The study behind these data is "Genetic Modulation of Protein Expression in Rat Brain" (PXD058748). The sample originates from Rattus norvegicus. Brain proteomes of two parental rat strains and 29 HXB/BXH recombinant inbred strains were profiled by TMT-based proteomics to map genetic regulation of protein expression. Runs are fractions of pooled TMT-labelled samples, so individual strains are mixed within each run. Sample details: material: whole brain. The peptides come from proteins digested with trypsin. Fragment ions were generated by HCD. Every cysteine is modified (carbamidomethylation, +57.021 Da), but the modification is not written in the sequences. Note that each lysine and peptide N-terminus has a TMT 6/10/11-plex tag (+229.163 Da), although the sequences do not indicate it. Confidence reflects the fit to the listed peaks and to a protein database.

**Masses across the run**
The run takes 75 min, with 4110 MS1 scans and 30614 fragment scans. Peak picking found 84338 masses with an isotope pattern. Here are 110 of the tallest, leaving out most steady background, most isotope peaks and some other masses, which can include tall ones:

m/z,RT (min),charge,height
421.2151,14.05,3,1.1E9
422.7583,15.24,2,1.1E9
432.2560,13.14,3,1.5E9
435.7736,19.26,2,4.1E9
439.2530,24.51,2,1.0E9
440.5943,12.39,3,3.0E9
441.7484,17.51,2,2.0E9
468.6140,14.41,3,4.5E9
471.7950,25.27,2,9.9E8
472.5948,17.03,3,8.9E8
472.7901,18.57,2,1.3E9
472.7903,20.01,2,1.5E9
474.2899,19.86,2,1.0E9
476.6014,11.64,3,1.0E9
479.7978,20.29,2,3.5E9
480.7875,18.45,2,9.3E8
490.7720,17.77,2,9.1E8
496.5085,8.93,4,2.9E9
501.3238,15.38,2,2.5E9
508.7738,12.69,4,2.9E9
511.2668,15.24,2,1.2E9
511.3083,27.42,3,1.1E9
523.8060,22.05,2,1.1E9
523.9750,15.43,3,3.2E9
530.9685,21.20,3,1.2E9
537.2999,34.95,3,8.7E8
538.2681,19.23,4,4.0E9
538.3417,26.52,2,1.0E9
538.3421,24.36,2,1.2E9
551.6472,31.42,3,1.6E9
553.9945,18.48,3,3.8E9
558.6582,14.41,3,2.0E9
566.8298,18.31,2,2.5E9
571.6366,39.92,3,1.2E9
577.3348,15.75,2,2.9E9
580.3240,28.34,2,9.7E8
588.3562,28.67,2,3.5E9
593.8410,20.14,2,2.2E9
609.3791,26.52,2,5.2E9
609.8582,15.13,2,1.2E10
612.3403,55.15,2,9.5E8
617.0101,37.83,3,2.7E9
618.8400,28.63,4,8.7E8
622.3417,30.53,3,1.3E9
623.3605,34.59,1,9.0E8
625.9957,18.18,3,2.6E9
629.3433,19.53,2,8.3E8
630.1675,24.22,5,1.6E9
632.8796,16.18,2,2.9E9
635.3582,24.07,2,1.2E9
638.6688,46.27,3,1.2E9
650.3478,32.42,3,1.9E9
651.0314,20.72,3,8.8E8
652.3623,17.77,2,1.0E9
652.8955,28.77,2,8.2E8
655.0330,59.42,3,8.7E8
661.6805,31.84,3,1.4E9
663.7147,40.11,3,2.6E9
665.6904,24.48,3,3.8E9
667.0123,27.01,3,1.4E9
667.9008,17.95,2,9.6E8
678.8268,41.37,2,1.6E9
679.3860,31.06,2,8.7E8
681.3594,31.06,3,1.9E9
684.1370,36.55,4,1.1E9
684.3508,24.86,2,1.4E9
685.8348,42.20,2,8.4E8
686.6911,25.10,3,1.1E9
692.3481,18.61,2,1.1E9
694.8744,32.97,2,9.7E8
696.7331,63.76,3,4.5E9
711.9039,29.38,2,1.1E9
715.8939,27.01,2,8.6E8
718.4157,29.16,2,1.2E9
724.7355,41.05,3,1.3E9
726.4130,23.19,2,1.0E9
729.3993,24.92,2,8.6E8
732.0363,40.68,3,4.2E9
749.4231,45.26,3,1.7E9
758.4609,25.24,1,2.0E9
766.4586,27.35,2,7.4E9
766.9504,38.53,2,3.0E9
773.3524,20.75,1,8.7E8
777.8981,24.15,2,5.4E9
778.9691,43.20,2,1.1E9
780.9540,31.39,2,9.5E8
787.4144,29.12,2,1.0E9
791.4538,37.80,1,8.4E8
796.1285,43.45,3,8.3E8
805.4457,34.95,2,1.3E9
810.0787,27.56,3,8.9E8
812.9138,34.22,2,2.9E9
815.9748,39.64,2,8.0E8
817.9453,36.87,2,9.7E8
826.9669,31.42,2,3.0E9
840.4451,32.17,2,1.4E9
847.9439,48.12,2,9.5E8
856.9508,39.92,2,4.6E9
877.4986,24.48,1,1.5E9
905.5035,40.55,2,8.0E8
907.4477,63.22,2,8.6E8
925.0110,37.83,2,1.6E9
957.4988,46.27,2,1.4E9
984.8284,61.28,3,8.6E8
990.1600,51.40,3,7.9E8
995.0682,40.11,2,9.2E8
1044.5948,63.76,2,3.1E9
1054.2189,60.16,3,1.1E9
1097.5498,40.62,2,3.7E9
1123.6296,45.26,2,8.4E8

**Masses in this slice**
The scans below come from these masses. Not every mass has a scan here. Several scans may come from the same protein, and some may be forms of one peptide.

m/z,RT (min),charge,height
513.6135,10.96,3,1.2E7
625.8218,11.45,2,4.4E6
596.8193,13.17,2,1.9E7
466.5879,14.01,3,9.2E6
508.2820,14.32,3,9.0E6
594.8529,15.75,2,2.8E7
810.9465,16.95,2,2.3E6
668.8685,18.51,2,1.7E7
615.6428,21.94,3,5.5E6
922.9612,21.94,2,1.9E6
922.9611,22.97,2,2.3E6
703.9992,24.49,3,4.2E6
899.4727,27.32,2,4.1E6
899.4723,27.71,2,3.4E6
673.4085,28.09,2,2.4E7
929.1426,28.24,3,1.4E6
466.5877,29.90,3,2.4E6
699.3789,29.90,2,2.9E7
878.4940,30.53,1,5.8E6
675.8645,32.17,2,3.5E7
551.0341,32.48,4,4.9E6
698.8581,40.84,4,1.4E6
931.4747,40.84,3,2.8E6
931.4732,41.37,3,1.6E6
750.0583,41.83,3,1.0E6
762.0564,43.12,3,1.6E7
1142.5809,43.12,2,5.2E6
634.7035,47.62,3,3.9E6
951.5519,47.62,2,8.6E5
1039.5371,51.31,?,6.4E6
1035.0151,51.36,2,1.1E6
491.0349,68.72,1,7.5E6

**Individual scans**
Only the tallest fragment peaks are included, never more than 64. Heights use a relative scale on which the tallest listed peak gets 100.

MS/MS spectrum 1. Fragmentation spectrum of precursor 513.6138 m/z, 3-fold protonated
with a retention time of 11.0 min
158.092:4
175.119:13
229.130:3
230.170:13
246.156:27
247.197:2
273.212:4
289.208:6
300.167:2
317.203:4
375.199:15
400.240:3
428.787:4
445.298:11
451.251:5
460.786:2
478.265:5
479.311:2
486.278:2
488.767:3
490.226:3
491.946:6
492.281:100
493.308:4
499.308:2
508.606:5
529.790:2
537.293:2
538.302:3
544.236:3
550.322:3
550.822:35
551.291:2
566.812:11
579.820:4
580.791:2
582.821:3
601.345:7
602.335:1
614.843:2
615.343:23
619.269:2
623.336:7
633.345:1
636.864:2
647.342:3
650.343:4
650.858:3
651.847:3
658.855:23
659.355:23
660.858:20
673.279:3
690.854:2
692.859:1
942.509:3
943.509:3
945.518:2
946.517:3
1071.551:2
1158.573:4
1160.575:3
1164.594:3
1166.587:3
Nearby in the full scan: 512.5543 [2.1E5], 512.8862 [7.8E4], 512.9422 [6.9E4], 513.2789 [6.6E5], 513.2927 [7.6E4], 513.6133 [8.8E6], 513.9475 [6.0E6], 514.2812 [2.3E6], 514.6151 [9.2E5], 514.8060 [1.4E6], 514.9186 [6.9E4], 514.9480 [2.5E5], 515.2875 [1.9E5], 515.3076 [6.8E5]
Interpreted peaks:
175.119 → y1 +R
246.156 → y2 +A
375.199 → y3 +E
490.226 → y4 +D
619.269 → y5 +E
488.767 → y6++ +K
538.302 → y7++ +V
317.203 → b1 +S
460.786 → b4++ +M(+15.99)VK
582.821 → b6++ +ED
647.342 → b7++ +E
158.092 → y1-NH3
229.130 → y2-NH3
529.790 → y7-NH3++
400.240 → b2-CH4SO
499.308 → b3-CH4SO
289.208 → a1
492.281 → precursor-CH4SO+++
230.170 → tag ion
Match: SM(+15.99)VKEDEAR
Match confidence: firm, 99%
Lower-ranked matches: none found

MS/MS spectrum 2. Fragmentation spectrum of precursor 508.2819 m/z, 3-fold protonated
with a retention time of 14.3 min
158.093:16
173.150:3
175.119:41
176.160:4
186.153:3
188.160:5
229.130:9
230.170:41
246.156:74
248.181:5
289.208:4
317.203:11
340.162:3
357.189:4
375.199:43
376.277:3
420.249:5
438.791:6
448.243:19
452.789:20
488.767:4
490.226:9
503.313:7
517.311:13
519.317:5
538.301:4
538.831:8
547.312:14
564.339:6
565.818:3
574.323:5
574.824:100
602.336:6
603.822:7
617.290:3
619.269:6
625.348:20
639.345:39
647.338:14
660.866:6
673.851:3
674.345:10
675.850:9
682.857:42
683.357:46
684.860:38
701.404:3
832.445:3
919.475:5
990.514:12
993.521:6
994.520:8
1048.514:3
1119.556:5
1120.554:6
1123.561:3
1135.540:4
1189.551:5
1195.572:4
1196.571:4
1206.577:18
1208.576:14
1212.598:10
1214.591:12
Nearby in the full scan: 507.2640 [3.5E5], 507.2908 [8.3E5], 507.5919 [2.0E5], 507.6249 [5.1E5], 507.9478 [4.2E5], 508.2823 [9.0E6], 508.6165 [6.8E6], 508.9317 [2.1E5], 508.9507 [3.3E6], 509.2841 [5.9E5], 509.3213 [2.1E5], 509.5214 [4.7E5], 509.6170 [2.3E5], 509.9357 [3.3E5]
Relative to scan 1, this peptide measures about 16.00 Da lighter. The peaks in common include scan 1's b1, y1, y2, y3, y4, y5, y6++ and y7++. Shifted by that mass, divided by the ion's charge: scan 1's b4++ to 452.789, b6++ to 574.824, b7++ to 639.345.
Interpreted peaks:
175.119 → y1 +R
246.156 → y2 +A
375.199 → y3 +E
490.226 → y4 +D
619.269 → y5 +E
488.767 → y6++ +K
538.301 → y7++ +V
603.822 → y8++ +M
317.203 → b1 +S
448.243 → b2 +M
547.312 → b3 +V
452.789 → b4++ +K
517.311 → b5++ +E
574.824 → b6++ +D
639.345 → b7++ +E
158.093 → y1-NH3
229.130 → y2-NH3
357.189 → y3-H2O
565.818 → b6-H2O++
289.208 → a1
420.249 → a2
519.317 → a3
602.336 → int KED
701.404 → int VKED
230.170 → tag ion
Match: SMVKEDEAR
Match confidence: firm, 99%
Lower-ranked matches: none found

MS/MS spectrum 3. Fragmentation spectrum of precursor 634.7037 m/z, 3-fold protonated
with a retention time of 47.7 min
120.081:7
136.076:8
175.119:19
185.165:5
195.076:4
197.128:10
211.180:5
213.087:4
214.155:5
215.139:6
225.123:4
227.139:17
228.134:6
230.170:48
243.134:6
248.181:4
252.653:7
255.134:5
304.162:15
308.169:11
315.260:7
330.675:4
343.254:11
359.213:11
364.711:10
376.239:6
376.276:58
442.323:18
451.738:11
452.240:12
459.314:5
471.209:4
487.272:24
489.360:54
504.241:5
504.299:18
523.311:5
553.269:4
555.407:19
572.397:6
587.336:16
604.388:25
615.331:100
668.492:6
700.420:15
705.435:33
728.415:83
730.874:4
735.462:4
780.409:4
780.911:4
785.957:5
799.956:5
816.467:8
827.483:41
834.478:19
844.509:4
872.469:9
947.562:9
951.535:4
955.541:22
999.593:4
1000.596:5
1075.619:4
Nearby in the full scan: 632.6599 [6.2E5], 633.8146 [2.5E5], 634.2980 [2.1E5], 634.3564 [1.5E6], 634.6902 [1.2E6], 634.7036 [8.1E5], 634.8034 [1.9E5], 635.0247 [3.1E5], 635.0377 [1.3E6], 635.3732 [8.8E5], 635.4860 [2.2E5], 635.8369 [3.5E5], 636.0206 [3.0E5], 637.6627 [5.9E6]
Interpreted peaks:
376.276 → y1 +K
489.360 → y2 +L
604.388 → y3 +D
705.435 → y4 +T
834.478 → y5 +E
947.562 → y6 +L
1075.619 → y7 +Q
359.213 → b1 +E
487.272 → b2 +Q
615.331 → b3 +Q
728.415 → b4 +L
827.483 → b5 +V
955.541 → b6 +Q
816.467 → y5-H2O
587.336 → a3
700.420 → a4
215.139 → int LE-CO
225.123 → int LE-H2O
228.134 → int VQ
243.134 → int LE
230.170 → tag ion
Match: EQQLVQLETDLK
Match confidence: firm, 99%
Lower-ranked matches: none found

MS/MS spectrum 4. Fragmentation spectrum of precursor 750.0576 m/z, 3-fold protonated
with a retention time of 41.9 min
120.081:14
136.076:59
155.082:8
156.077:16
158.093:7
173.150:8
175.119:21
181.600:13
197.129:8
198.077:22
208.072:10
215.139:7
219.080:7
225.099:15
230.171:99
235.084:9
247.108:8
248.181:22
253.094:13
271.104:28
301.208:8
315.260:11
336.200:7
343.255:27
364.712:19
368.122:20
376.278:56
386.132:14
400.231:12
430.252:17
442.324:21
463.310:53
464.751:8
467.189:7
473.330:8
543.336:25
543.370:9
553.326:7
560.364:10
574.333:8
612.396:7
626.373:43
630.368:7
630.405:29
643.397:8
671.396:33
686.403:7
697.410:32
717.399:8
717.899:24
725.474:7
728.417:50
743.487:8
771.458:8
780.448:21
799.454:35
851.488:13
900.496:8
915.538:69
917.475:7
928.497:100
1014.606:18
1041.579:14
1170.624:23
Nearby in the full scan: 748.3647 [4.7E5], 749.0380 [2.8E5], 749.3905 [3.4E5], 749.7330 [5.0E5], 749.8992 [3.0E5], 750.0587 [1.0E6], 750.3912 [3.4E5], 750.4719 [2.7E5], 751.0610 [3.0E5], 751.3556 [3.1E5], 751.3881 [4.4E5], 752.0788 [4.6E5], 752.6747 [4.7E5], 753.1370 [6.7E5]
Interpreted peaks:
376.278 → y1 +K
463.310 → y2 +S
626.373 → y3 +Y
697.410 → y4 +A
301.208 → b1 +A
430.252 → b2 +E
543.336 → b3 +L
671.396 → b4 +Q
728.417 → b5 +G
799.454 → b6 +A
928.497 → b7 +E
1041.579 → b8 +I
1170.624 → b9 +E
780.448 → y5-CH4SO
851.488 → y6-CH4SO
643.397 → a4
771.458 → a6
900.496 → a7
219.080 → int AM(+15.99)
136.076 → immonium Y
230.171 → tag ion
Match: AELQGAEIEYAM(+15.99)AYSK
Match confidence: firm, 99%
Lower-ranked matches: none found

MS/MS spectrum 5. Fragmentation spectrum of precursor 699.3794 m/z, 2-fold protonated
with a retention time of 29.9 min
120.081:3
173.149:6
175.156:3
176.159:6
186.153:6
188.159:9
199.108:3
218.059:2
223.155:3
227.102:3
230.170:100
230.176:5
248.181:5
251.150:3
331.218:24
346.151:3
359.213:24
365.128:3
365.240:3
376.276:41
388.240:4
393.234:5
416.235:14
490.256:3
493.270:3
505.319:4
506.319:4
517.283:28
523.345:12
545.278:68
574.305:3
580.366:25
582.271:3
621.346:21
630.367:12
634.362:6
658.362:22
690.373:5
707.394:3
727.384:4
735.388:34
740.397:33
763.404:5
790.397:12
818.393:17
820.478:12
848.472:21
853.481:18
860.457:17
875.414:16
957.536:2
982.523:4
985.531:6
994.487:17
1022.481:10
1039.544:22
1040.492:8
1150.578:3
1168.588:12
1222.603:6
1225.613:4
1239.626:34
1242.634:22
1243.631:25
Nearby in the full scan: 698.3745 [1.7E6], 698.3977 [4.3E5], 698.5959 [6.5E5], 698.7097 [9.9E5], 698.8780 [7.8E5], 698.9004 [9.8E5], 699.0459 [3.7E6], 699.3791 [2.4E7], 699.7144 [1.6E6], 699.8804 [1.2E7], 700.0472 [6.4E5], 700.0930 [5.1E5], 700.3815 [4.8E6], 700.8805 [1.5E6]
Interpreted peaks:
376.276 → y1 +K
523.345 → y2 +F
580.366 → y3 +G
740.397 → y4 +C
853.481 → y5 +I
982.523 → y6 +E
1039.544 → y7 +G
359.213 → b1 +E
416.235 → b2 +G
545.278 → b3 +E
658.362 → b4 +I
818.393 → b5 +C
875.414 → b6 +G
1022.481 → b7 +F
506.319 → y2-NH3
331.218 → a1
388.240 → a2
517.283 → a3
630.367 → a4
790.397 → a5
994.487 → a7
690.373 → precursor-H2O++
218.059 → int CG
365.128 → int CGF
120.081 → immonium F
230.170 → tag ion
Match: EGEICGFK
Match confidence: firm, 99%
Lower-ranked matches: none found

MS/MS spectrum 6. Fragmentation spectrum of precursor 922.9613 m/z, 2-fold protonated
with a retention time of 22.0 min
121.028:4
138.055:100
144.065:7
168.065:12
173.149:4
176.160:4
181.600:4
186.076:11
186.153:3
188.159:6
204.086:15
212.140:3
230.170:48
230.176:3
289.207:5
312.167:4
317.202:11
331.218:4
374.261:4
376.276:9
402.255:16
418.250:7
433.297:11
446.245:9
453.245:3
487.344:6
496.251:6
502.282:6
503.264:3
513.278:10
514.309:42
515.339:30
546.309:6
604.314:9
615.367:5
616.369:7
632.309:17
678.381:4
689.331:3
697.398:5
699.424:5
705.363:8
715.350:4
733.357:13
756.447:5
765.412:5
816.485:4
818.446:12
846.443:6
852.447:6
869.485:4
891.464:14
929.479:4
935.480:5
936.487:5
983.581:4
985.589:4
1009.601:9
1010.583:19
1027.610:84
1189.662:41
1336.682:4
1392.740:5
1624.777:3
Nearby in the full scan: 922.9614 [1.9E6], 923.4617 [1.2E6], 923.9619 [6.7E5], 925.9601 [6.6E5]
Interpreted peaks:
376.276 → y1 +K
433.297 → y2 +G
678.381 → y4 +NM
765.412 → y5 +S
852.447 → y6 +S
317.202 → b1 +S
446.245 → b2 +E
503.264 → b3 +G
632.309 → b4 +E
733.357 → b5 +T
846.443 → b6 +I
935.480 → y7-CH4SO
715.350 → b5-H2O
929.479 → b7-CH4SO
289.207 → a1
418.250 → a2
604.314 → a4
705.363 → a5
818.446 → a6
230.170 → tag ion
936.487 → y7-CH4SO 13C
Match: SEGETIM(+15.99)SSNMGK
Match confidence: good, 90%
Lower-ranked matches: none found

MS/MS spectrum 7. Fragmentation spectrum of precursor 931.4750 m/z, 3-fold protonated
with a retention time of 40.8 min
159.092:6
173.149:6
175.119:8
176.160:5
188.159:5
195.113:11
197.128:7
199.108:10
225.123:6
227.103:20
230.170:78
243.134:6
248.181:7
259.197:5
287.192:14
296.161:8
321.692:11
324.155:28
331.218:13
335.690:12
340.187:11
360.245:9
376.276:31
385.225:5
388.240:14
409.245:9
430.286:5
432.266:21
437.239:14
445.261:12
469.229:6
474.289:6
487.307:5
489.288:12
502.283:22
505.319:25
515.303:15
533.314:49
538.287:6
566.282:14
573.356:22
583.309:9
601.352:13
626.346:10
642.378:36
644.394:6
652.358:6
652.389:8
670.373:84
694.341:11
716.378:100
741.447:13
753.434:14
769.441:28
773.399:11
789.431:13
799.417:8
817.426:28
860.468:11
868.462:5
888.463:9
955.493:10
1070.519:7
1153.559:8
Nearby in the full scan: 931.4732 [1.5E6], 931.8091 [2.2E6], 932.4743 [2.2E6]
Interpreted peaks:
376.276 → y1 +K
505.319 → y2 +E
652.389 → y3 +F
753.434 → y4 +T
868.462 → y5 +D
955.493 → y6 +S
1070.519 → y7 +D
331.218 → b1 +T
432.266 → b2 +T
533.314 → b3 +T
670.373 → b4 +H
335.690 → b4++
769.441 → b5 +V
385.225 → b5++
487.307 → y2-H2O
1153.559 → y8-CH4SO
515.303 → b3-H2O
652.358 → b4-H2O
642.378 → a4
741.447 → a5
324.155 → int PPE
340.187 → int PEL
437.239 → int PPEL
469.229 → int PELE
566.282 → int PPELE
694.341 → int PPELEQ
230.170 → tag ion
Match: TTTHVPPELEQIM(+15.99)DSDTFEK
Match confidence: firm, 99%
Lower-ranked matches: none found

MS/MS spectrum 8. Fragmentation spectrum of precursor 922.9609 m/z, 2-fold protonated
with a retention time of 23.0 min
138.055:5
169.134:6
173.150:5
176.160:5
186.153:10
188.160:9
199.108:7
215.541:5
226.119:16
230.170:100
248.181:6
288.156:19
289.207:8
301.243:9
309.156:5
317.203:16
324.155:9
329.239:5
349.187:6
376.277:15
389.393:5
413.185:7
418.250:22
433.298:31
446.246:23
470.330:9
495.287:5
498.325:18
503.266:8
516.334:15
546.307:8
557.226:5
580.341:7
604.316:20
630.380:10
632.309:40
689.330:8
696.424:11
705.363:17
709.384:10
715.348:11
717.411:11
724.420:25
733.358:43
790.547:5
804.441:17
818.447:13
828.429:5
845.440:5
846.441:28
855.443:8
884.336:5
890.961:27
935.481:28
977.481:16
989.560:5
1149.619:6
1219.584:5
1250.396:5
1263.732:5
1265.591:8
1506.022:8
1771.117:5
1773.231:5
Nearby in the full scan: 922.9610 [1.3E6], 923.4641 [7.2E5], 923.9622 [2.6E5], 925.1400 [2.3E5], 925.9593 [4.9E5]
Same precursor as scan 6. A modification may sit on another residue here, which would move the fragments between the two sites. Recurring here: that scan's b1, b2, b3, b4, b5, b6, y1 and y2.
Interpreted peaks:
376.277 → y1 +K
433.298 → y2 +G
317.203 → b1 +S
446.246 → b2 +E
503.266 → b3 +G
632.309 → b4 +E
733.358 → b5 +T
846.441 → b6 +I
977.481 → b7 +M
1265.591 → b10 +SSN
516.334 → y3-CH4SO
630.380 → y4-CH4SO
717.411 → y5-CH4SO
804.441 → y6-CH4SO
935.481 → y7-CH4SO
1149.619 → y9-CH4SO
715.348 → b5-H2O
828.429 → b6-H2O
289.207 → a1
418.250 → a2
604.316 → a4
705.363 → a5
818.447 → a6
890.961 → precursor-CH4SO++
230.170 → tag ion
Match: SEGETIMSSNM(+15.99)GK
Match confidence: firm, 99%
Lower-ranked matches: none found

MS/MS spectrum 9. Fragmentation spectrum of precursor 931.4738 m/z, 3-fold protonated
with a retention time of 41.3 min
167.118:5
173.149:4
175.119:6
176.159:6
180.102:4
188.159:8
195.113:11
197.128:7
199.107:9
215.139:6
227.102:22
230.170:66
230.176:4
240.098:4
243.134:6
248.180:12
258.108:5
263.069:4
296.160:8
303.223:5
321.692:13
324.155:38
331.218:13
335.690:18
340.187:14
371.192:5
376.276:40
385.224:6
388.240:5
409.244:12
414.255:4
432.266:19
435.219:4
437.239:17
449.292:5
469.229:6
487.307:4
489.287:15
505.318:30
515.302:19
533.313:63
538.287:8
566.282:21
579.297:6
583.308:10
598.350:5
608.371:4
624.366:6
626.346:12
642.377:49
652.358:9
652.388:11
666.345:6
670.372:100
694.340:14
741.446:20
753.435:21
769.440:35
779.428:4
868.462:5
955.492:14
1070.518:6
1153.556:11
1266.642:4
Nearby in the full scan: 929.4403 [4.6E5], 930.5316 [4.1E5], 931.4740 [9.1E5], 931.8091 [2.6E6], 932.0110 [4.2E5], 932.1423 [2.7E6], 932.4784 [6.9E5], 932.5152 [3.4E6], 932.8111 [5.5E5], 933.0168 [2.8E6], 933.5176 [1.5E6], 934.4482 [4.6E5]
The same precursor as scan 7 and at about the same time. Recurring here: that scan's b5++, y1, y2, y3, y4, y5, y6 and y7.
Interpreted peaks:
376.276 → y1 +K
505.318 → y2 +E
652.388 → y3 +F
753.435 → y4 +T
868.462 → y5 +D
955.492 → y6 +S
1070.518 → y7 +D
331.218 → b1 +T
432.266 → b2 +T
533.313 → b3 +T
670.372 → b4 +H
335.690 → b4++
769.440 → b5 +V
385.224 → b5++
487.307 → y2-H2O
1153.556 → y8-CH4SO
1266.642 → y9-CH4SO
414.255 → b2-H2O
515.302 → b3-H2O
652.358 → b4-H2O
779.428 → b12-H2O++
303.223 → a1
642.377 → a4
741.446 → a5
167.118 → int PP-CO
195.113 → int PP
197.128 → int VP
199.107 → int PE-CO
215.139 → int EL-CO
227.102 → int PE
240.098 → int EQ-H2O
243.134 → int EL
258.108 → int EQ
263.069 → int M(+15.99)D
324.155 → int PPE
340.187 → int PEL
371.192 → int LEQ
437.239 → int PPEL
469.229 → int PELE
566.282 → int PPELE
694.340 → int PPELEQ
230.170 → tag ion
Match: TTTHVPPELEQIM(+15.99)DSDTFEK
Match confidence: firm, 99%
Lower-ranked matches: none found

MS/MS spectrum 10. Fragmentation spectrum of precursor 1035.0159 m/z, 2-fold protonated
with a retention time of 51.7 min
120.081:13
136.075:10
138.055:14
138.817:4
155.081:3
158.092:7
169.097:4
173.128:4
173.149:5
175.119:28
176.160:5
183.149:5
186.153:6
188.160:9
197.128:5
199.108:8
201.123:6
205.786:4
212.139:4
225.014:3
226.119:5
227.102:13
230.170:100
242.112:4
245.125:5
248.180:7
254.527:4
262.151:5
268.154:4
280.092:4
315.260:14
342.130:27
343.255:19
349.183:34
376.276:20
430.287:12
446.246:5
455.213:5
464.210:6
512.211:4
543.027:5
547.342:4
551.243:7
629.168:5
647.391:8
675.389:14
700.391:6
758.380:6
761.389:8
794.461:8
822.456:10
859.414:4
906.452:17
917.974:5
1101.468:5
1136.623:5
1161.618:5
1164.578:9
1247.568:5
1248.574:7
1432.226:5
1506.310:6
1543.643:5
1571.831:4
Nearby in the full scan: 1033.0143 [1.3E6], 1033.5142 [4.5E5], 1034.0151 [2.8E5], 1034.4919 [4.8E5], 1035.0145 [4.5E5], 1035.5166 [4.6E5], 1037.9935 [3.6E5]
Interpreted peaks:
175.119 → y1 +R
262.151 → y2 +S
349.183 → y3 +S
464.210 → y4 +D
551.243 → y5 +S
906.452 → y8 +LLE
1247.568 → y11 +PED
343.255 → b1 +L
430.287 → b2 +S
675.389 → b5 +TGS
822.456 → b6 +F
158.092 → y1-NH3
245.125 → y2-NH3
315.260 → a1
647.391 → a5
794.461 → a6
342.130 → int PED
455.213 → int PEDL
120.081 → immonium F
230.170 → tag ion
1248.574 → y11 13C
Match: LSTGSFPEDLLESDSSR
Match confidence: firm, 99%
Lower-ranked matches: none found

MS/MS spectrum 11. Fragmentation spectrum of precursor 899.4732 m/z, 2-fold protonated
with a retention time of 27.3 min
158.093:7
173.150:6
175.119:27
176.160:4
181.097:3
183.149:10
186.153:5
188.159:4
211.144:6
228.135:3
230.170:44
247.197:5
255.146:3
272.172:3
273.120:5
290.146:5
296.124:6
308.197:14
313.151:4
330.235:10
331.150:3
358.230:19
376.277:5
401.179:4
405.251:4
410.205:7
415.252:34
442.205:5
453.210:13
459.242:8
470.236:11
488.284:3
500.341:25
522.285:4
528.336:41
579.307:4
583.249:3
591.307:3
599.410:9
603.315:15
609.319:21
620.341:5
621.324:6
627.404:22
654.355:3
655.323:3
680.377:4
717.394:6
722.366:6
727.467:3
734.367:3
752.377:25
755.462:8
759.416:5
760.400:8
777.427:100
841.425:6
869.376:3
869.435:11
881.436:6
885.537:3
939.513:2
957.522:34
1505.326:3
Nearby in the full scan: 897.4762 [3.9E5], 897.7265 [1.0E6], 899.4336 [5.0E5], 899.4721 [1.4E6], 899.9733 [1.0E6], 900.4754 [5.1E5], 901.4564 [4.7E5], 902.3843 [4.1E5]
Interpreted peaks:
175.119 → y1 +R
290.146 → y2 +D
841.425 → y7
358.230 → b1 +Q
415.252 → b2 +G
528.336 → b3 +I
627.404 → b4 +V
755.462 → b5 +Q
957.522 → b7 +SD
158.093 → y1-NH3
273.120 → y2-NH3
470.236 → y4-CH4SO
680.377 → y6-CH4SO
777.427 → y7-CH4SO
939.513 → b7-H2O
330.235 → a1
500.341 → a3
599.410 → a4
727.467 → a5
308.197 → int PPI
405.251 → int PPIP
230.170 → tag ion
Match: QGIVQSDPPIPM(+15.99)DR
Match confidence: firm, 99%
Lower-ranked matches: none found

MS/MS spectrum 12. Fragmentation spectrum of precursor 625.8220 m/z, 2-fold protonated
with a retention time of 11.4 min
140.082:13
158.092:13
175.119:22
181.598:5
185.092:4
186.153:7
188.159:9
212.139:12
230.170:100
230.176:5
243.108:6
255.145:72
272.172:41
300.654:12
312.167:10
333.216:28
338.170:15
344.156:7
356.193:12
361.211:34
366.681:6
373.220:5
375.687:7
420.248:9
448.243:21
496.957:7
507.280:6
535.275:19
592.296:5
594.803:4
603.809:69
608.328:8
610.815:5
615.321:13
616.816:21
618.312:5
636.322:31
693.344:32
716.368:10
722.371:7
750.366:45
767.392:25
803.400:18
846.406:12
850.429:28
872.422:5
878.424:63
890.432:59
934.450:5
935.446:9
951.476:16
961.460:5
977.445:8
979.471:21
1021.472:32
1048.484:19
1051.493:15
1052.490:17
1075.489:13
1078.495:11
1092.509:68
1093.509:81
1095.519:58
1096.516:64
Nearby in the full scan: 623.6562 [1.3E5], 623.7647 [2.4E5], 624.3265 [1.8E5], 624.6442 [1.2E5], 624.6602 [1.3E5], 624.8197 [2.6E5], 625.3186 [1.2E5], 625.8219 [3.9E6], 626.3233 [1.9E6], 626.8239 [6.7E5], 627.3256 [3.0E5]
Interpreted peaks:
175.119 → y1 +R
272.172 → y2 +P
373.220 → y3 +T
615.321 → y6 +GGQ
716.368 → y7 +T
803.400 → y8 +S
890.432 → y9 +S
361.211 → b1 +M
448.243 → b2 +S
535.275 → b3 +S
636.322 → b4 +T
693.344 → b5 +G
750.366 → b6 +G
878.424 → b7 +Q
979.471 → b8 +T
158.092 → y1-NH3
255.145 → y2-NH3
356.193 → y3-NH3
872.422 → y9-H2O
618.312 → b4-H2O
961.460 → b8-H2O
333.216 → a1
420.248 → a2
507.280 → a3
608.328 → a4
722.371 → a6
850.429 → a7
951.476 → a8
616.816 → precursor-H2O++
243.108 → int GGQ
344.156 → int TGGQ
230.170 → tag ion
Match: MSSTGGQTPR
Match confidence: firm, 99%
Lower-ranked matches: none found

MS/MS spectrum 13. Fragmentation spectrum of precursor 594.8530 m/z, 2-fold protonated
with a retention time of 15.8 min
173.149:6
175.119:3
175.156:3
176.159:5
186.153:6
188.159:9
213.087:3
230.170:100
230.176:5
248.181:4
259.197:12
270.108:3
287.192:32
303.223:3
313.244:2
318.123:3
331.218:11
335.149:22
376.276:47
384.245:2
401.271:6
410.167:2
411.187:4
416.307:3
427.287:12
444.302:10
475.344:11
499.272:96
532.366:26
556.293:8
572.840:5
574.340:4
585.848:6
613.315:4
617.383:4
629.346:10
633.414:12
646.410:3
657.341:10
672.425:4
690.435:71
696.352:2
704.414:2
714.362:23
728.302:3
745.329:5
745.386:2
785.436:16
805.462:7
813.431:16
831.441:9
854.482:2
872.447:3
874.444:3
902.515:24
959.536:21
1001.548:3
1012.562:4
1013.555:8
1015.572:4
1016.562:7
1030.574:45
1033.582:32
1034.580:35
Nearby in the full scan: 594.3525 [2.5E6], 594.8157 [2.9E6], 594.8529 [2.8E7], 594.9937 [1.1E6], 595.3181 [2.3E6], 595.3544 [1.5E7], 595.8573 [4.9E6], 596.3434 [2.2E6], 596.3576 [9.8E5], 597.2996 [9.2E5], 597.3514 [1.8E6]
Interpreted peaks:
376.276 → y1 +K
475.344 → y2 +V
532.366 → y3 +G
633.414 → y4 +T
690.435 → y5 +G
805.462 → y6 +D
902.515 → y7 +P
287.192 → b1 +G
384.245 → b2 +P
499.272 → b3 +D
556.293 → b4 +G
657.341 → b5 +T
714.362 → b6 +G
813.431 → b7 +V
672.425 → y5-H2O
696.352 → b6-H2O
259.197 → a1
629.346 → a5
785.436 → a7
585.848 → precursor-H2O++
213.087 → int PD
270.108 → int PDG
230.170 → tag ion
Match: GPDGTGVK
Match confidence: firm, 99%
Lower-ranked matches: none found

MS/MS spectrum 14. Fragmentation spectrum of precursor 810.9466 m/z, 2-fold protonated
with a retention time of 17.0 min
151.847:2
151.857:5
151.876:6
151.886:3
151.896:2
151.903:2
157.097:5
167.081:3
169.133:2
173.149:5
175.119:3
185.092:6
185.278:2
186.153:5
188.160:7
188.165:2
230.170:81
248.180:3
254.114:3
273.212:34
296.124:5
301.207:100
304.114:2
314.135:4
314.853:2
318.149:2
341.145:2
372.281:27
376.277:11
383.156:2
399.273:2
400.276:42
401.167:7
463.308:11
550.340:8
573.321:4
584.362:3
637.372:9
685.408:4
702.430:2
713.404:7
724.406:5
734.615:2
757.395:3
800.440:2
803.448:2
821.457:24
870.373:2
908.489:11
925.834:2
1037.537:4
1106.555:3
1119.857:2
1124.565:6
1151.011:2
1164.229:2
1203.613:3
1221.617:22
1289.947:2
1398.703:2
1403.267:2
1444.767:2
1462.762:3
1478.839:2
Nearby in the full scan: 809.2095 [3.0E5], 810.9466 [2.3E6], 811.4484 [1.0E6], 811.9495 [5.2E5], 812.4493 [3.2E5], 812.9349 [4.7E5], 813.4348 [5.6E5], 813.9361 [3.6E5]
Interpreted peaks:
376.277 → y1 +K
463.308 → y2 +S
550.340 → y3 +S
637.372 → y4 +S
724.406 → y5 +S
821.457 → y6 +P
908.489 → y7 +S
1037.537 → y8 +E
1124.565 → y9 +S
1221.617 → y10 +P
301.207 → b1 +A
400.276 → b2 +V
584.362 → b4 +PS
713.404 → b5 +E
800.440 → b6 +S
803.448 → y6-H2O
1106.555 → y9-H2O
1203.613 → y10-H2O
273.212 → a1
372.281 → a2
685.408 → a5
157.097 → int PS-CO
167.081 → int PS-H2O
185.092 → int PS
296.124 → int PSE-H2O
304.114 → int SES
314.135 → int PSE
401.167 → int PSES
230.170 → tag ion
Match: AVPSESPSSSSK
Match confidence: firm, 99%
Lower-ranked matches: none found

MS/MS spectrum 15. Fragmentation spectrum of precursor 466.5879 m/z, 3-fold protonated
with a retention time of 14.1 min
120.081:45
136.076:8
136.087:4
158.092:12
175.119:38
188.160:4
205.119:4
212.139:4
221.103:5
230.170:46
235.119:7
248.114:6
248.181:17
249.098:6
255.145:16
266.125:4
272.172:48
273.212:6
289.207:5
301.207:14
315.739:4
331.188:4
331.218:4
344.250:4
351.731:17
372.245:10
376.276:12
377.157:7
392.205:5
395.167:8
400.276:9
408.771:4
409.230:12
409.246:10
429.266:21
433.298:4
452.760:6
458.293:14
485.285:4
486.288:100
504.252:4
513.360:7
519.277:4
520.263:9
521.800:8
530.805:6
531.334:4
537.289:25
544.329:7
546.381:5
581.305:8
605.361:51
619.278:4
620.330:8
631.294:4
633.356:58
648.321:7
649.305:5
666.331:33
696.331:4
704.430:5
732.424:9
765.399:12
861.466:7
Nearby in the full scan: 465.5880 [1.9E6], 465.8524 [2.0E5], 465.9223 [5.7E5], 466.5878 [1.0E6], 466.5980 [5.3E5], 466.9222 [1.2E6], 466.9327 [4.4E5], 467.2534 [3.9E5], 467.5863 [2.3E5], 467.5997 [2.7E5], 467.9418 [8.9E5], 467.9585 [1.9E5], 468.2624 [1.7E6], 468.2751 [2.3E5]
Interpreted peaks:
175.119 → y1 +R
272.172 → y2 +P
409.230 → y3 +H
205.119 → y3++
537.289 → y4 +Q
666.331 → y5 +E
765.399 → y6 +V
301.207 → b1 +A
372.245 → b2 +A
429.266 → b3 +G
486.288 → b4 +G
633.356 → b5 +F
732.424 → b6 +V
861.466 → b7 +E
158.092 → y1-NH3
255.145 → y2-NH3
392.205 → y3-NH3
519.277 → y4-H2O
520.263 → y4-NH3
648.321 → y5-H2O
649.305 → y5-NH3
273.212 → a1
344.250 → a2
458.293 → a4
605.361 → a5
704.430 → a6
235.119 → int HP
266.125 → int QH
377.157 → int EQH-H2O
395.167 → int EQH
120.081 → immonium F
230.170 → tag ion
Match: AAGGFVEQHPR
Match confidence: firm, 99%
Lower-ranked matches: none found

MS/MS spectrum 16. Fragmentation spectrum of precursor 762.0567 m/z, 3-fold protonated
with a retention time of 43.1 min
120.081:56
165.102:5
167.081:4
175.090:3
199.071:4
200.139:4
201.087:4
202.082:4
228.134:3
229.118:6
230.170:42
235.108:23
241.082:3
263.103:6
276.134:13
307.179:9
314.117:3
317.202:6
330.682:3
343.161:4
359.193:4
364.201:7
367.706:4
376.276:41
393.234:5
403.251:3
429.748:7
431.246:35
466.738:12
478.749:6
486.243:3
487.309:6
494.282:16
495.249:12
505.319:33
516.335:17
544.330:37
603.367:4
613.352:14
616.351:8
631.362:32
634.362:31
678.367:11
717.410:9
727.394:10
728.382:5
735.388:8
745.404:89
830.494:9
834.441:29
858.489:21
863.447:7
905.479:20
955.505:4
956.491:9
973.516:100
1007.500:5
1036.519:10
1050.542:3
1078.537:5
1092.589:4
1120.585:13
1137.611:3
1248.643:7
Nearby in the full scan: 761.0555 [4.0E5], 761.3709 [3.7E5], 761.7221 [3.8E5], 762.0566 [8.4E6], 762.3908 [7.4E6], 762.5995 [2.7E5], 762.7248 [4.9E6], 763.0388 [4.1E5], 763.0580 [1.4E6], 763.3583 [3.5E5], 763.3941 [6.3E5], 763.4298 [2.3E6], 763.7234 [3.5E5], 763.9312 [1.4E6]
Interpreted peaks:
376.276 → y1 +K
505.319 → y2 +E
634.362 → y3 +E
834.441 → y5 +AE
905.479 → y6 +A
1036.519 → y7 +M
317.202 → b1 +S
431.246 → b2 +N
544.330 → b3 +L
631.362 → b4 +S
745.404 → b5 +N
858.489 → b6 +I
973.516 → b7 +D
1120.585 → b8 +F
1248.643 → b9 +Q
487.309 → y2-H2O
616.351 → y3-H2O
613.352 → b4-H2O
727.394 → b5-H2O
728.382 → b5-NH3
955.505 → b7-H2O
956.491 → b7-NH3
403.251 → a2
516.335 → a3
603.367 → a4
717.410 → a5
830.494 → a6
1092.589 → a8
200.139 → int NL-CO
201.087 → int AE
202.082 → int SN
228.134 → int NL
229.118 → int ID
235.108 → int DF-CO
263.103 → int DF
276.134 → int FQ
343.161 → int NID
120.081 → immonium F
230.170 → tag ion
Match: SNLSNIDFQMAAEEEK
Match confidence: firm, 99%
Lower-ranked matches: none found

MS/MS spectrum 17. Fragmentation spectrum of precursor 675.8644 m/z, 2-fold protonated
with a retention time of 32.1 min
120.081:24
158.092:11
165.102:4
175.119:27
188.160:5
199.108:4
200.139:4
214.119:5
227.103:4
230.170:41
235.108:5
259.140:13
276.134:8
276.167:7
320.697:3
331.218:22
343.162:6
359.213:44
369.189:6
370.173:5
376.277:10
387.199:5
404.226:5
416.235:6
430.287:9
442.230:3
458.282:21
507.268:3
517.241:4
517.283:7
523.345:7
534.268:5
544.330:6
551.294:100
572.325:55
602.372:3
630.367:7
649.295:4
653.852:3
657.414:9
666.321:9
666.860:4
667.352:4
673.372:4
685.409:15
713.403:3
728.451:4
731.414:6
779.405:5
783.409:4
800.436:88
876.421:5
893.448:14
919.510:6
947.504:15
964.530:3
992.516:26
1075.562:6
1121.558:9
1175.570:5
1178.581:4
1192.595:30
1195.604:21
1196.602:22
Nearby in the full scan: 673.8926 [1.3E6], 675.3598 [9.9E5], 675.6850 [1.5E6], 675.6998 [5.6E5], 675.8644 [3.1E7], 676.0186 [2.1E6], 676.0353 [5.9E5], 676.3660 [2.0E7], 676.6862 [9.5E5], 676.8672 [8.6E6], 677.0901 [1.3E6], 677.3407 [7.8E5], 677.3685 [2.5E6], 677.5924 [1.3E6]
Interpreted peaks:
175.119 → y1 +R
276.167 → y2 +T
404.226 → y3 +Q
551.294 → y4 +F
666.321 → y5 +D
779.405 → y6 +I
893.448 → y7 +N
992.516 → y8 +V
359.213 → b1 +E
458.282 → b2 +V
572.325 → b3 +N
685.409 → b4 +I
800.436 → b5 +D
947.504 → b6 +F
1075.562 → b7 +Q
158.092 → y1-NH3
259.140 → y2-NH3
387.199 → y3-NH3
534.268 → y4-NH3
649.295 → y5-NH3
876.421 → y7-NH3
783.409 → b5-NH3
331.218 → a1
430.287 → a2
544.330 → a3
657.414 → a4
919.510 → a6
666.860 → precursor-H2O++
667.352 → precursor-NH3++
214.119 → int VN
276.134 → int FQ
343.162 → int NID
442.230 → int VNID
120.081 → immonium F
230.170 → tag ion
Match: EVNIDFQTR
Match confidence: firm, 99%
Lower-ranked matches: none found

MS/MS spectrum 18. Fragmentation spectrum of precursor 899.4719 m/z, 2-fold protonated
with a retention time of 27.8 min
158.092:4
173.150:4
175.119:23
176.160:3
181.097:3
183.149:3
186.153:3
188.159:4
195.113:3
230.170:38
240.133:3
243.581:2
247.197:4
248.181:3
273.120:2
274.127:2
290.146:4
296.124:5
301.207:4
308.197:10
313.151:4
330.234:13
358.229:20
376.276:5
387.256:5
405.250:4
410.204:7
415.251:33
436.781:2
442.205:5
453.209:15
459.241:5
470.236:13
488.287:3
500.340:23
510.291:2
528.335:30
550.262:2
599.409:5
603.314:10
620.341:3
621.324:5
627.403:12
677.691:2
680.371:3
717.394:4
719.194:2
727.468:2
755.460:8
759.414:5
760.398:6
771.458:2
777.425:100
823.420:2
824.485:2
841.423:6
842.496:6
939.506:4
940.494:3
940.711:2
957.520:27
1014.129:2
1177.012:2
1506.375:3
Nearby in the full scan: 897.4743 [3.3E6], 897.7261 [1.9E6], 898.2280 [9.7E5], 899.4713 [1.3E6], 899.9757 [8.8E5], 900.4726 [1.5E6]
The same precursor as scan 11. Recurring here: that scan's b2, b3, b4, b5, b7, y1, y2 and y7.
Interpreted peaks:
175.119 → y1 +R
290.146 → y2 +D
841.423 → y7
358.229 → b1 +Q
415.251 → b2 +G
528.335 → b3 +I
627.403 → b4 +V
755.460 → b5 +Q
842.496 → b6 +S
957.520 → b7 +D
158.092 → y1-NH3
273.120 → y2-NH3
470.236 → y4-CH4SO
680.371 → y6-CH4SO
777.425 → y7-CH4SO
823.420 → y7-H2O
824.485 → b6-H2O
939.506 → b7-H2O
940.494 → b7-NH3
330.234 → a1
387.256 → a2
500.340 → a3
599.409 → a4
727.468 → a5
195.113 → int PP
308.197 → int PPI
405.250 → int PPIP
230.170 → tag ion
Match: QGIVQSDPPIPM(+15.99)DR
Match confidence: firm, 99%
Lower-ranked matches: none found

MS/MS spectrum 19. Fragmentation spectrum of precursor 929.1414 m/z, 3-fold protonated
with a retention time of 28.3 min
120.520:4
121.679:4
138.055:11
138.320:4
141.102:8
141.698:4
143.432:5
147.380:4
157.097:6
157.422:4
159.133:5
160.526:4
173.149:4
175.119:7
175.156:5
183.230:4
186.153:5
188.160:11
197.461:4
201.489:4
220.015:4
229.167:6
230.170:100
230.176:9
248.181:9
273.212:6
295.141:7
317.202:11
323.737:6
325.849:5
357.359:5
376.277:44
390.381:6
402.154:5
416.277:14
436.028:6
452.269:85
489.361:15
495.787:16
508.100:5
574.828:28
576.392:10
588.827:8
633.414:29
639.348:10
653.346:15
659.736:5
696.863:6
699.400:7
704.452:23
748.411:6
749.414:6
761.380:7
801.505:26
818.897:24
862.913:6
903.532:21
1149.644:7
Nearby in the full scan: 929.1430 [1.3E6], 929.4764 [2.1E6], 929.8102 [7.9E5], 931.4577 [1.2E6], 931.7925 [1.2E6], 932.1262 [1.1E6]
Interpreted peaks:
376.277 → y1 +K
489.361 → y2 +L
576.392 → y3 +S
633.414 → y4 +G
704.452 → y5 +A
801.505 → y6 +P
317.202 → b1 +S
903.532 → b4 +KND
452.269 → b4++
495.787 → b5++ +S
588.827 → b6++ +W
653.346 → b7++ +E
696.863 → b8++ +S
761.380 → b9++ +E
818.897 → b10++ +D
230.170 → tag ion
Match: SKNDSWESEDSSSSPAGSLK
Match confidence: firm, 99%
Lower-ranked matches: none found

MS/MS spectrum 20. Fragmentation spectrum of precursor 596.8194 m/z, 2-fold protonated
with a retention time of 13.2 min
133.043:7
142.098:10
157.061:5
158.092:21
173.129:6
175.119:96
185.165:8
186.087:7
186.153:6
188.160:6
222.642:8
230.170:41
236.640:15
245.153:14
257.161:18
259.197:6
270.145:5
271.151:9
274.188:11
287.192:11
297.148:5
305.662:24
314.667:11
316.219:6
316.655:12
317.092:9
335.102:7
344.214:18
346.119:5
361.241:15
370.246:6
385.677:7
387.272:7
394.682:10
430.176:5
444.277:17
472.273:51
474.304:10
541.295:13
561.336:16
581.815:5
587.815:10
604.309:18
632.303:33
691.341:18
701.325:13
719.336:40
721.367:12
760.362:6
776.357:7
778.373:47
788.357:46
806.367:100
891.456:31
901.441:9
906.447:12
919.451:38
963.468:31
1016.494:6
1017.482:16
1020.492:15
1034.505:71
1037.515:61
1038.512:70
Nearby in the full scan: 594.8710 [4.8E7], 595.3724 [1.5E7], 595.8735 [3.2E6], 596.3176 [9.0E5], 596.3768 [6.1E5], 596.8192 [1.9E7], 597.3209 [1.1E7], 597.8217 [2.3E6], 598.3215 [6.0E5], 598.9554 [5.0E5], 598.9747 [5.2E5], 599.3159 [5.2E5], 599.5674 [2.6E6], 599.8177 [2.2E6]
Interpreted peaks:
175.119 → y1 +R
274.188 → y2 +V
387.272 → y3 +L
474.304 → y4 +S
561.336 → y5 +S
721.367 → y6 +C
906.447 → y8 +GQ
287.192 → b1 +G
344.214 → b2 +G
472.273 → b3 +Q
632.303 → b4 +C
719.336 → b5 +S
806.367 → b6 +S
919.451 → b7 +L
158.092 → y1-NH3
257.161 → y2-NH3
370.246 → y3-NH3
701.325 → b5-H2O
788.357 → b6-H2O
901.441 → b7-H2O
259.197 → a1
316.219 → a2
444.277 → a3
604.309 → a4
691.341 → a5
778.373 → a6
891.456 → a7
587.815 → precursor-H2O++
186.087 → int GQ
317.092 → int CSS-H2O
335.102 → int CSS
346.119 → int GQC
133.043 → immonium C(cam)
230.170 → tag ion
Match: GGQCSSLVR
Match confidence: firm, 99%
Lower-ranked matches: none found

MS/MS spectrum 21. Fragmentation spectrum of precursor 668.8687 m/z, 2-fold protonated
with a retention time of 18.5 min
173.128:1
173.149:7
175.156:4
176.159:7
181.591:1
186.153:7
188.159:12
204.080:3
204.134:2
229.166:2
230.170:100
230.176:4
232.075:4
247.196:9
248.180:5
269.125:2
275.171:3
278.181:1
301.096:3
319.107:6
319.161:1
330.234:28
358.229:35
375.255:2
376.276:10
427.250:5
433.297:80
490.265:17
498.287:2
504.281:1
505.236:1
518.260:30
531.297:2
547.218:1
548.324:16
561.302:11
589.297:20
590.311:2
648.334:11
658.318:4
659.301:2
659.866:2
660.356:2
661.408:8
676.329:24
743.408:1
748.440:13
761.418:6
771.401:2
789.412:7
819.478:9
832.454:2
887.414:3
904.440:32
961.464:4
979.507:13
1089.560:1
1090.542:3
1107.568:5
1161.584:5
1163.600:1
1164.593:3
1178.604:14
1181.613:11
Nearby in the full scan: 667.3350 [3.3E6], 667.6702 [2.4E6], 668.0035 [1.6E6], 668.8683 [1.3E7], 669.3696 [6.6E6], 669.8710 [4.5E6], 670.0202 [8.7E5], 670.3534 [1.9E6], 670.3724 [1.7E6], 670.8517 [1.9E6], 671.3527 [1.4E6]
Interpreted peaks:
376.276 → y1 +K
433.297 → y2 +G
548.324 → y3 +D
661.408 → y4 +L
748.440 → y5 +S
819.478 → y6 +A
979.507 → y7 +C
358.229 → b1 +Q
518.260 → b2 +C
589.297 → b3 +A
676.329 → b4 +S
789.412 → b5 +L
904.440 → b6 +D
961.464 → b7 +G
531.297 → y3-NH3
658.318 → b4-H2O
659.301 → b4-NH3
771.401 → b5-H2O
887.414 → b6-NH3
330.234 → a1
561.302 → a3
648.334 → a4
761.418 → a5
659.866 → precursor-H2O++
660.356 → precursor-NH3++
204.080 → int CA-CO
232.075 → int CA
301.096 → int CAS-H2O
319.107 → int CAS
230.170 → tag ion
Match: QCASLDGK
Match confidence: firm, 99%
Lower-ranked matches: none found

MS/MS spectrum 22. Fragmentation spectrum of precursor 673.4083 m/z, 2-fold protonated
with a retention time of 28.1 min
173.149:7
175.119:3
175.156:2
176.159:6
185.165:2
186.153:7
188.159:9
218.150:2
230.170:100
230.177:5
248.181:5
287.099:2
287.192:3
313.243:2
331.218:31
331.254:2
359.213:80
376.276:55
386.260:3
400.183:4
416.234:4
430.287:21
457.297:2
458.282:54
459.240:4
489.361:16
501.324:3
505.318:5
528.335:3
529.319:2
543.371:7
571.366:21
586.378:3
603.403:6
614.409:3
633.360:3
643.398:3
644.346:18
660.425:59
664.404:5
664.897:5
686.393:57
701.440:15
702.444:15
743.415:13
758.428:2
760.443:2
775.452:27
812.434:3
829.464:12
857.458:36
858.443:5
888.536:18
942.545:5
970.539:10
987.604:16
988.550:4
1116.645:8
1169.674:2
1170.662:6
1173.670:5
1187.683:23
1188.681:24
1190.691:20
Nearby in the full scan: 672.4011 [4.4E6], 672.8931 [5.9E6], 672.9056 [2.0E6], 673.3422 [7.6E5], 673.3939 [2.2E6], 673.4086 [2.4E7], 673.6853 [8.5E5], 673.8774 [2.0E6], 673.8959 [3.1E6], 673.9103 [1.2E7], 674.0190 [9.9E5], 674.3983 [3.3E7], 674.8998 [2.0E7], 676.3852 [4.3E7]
Interpreted peaks:
376.276 → y1 +K
489.361 → y2 +L
603.403 → y3 +N
660.425 → y4 +G
888.536 → y6 +VE
458.282 → b2 +DI
686.393 → b4 +VE
743.415 → b5 +G
857.458 → b6 +N
970.539 → b7 +L
586.378 → y3-NH3
643.398 → y4-NH3
430.287 → a2
829.464 → a6
942.545 → a7
664.404 → precursor-H2O++
664.897 → precursor-NH3++
400.183 → int VEGN
230.170 → tag ion
Match: DIVEGNLK
Match confidence: fair, 65%
Lower-ranked matches: none found

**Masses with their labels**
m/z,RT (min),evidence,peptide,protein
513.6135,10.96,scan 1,SM(+15.99)VKEDEAR,Gga3
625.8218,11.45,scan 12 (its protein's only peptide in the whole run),MSSTGGQTPR,Protein IWS1 homolog (A6J2Q0) (rests on one peptide)
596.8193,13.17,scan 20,GGQCSSLVR,Arhgef11
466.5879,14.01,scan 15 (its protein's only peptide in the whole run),AAGGFVEQHPR,Mmrn2 (rests on one peptide)
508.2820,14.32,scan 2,SMVKEDEAR,Gga3
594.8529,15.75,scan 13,GPDGTGVK,Clstn1
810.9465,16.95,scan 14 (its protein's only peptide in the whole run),AVPSESPSSSSK,Gtf2e2 (rests on one peptide)
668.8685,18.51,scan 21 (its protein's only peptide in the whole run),QCASLDGK,Cacna2d3 (rests on one peptide)
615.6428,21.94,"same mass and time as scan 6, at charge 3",SEGETIM(+15.99)SSNMGK,Arcn1
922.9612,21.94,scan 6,SEGETIM(+15.99)SSNMGK,Arcn1
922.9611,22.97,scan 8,SEGETIMSSNM(+15.99)GK,Arcn1
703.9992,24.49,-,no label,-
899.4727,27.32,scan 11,QGIVQSDPPIPM(+15.99)DR,Gga3
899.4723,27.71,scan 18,QGIVQSDPPIPM(+15.99)DR,Gga3
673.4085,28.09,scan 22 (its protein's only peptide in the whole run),DIVEGNLK (uncertain),"Dixdc1, if the peptide is right (rests on one peptide)"
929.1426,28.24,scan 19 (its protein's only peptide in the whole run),SKNDSWESEDSSSSPAGSLK,C5h8orf34 (rests on one peptide)
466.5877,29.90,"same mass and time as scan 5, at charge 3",EGEICGFK,a variant or close relative of Clstn1
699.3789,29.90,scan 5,EGEICGFK,a variant or close relative of Clstn1
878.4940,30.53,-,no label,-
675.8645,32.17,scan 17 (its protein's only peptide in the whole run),EVNIDFQTR,Rgs8 (rests on one peptide)
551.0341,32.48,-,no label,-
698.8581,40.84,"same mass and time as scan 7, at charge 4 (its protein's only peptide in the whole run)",TTTHVPPELEQIM(+15.99)DSDTFEK,Zmpste24 (rests on one peptide)
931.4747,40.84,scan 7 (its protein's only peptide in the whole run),TTTHVPPELEQIM(+15.99)DSDTFEK,Zmpste24 (rests on one peptide)
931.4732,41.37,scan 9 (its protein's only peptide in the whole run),TTTHVPPELEQIM(+15.99)DSDTFEK,Zmpste24 (rests on one peptide)
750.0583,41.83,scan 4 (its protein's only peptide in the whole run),AELQGAEIEYAM(+15.99)AYSK,Mydgf (rests on one peptide)
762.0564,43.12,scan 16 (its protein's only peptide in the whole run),SNLSNIDFQMAAEEEK,Adsl (rests on one peptide)
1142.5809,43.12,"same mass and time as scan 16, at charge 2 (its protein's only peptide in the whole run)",SNLSNIDFQMAAEEEK,Adsl (rests on one peptide)
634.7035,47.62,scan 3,EQQLVQLETDLK,Rufy2
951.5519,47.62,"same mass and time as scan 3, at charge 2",EQQLVQLETDLK,Rufy2
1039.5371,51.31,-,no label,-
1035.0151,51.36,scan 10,LSTGSFPEDLLESDSSR,Arhgef11
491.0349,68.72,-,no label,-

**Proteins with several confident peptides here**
- Scans 1, 2, 11 and 18: 2 peptides of ADP-ribosylation factor-binding protein GGA3 (Gga3, A0A0G2JV04). These scans cover residues 141-154 and 199-207 of its 727 residues.
- Scans 5 and 13: 2 peptides of Calsyntenin-1 (Clstn1, Q6Q0N0) or of its close relatives.
- Scans 10 and 20: 2 peptides of Rho guanine nucleotide exchange factor 11 (Arhgef11, Q9ES67). These scans cover residues 596-612 and 1416-1424 of its 1527 residues.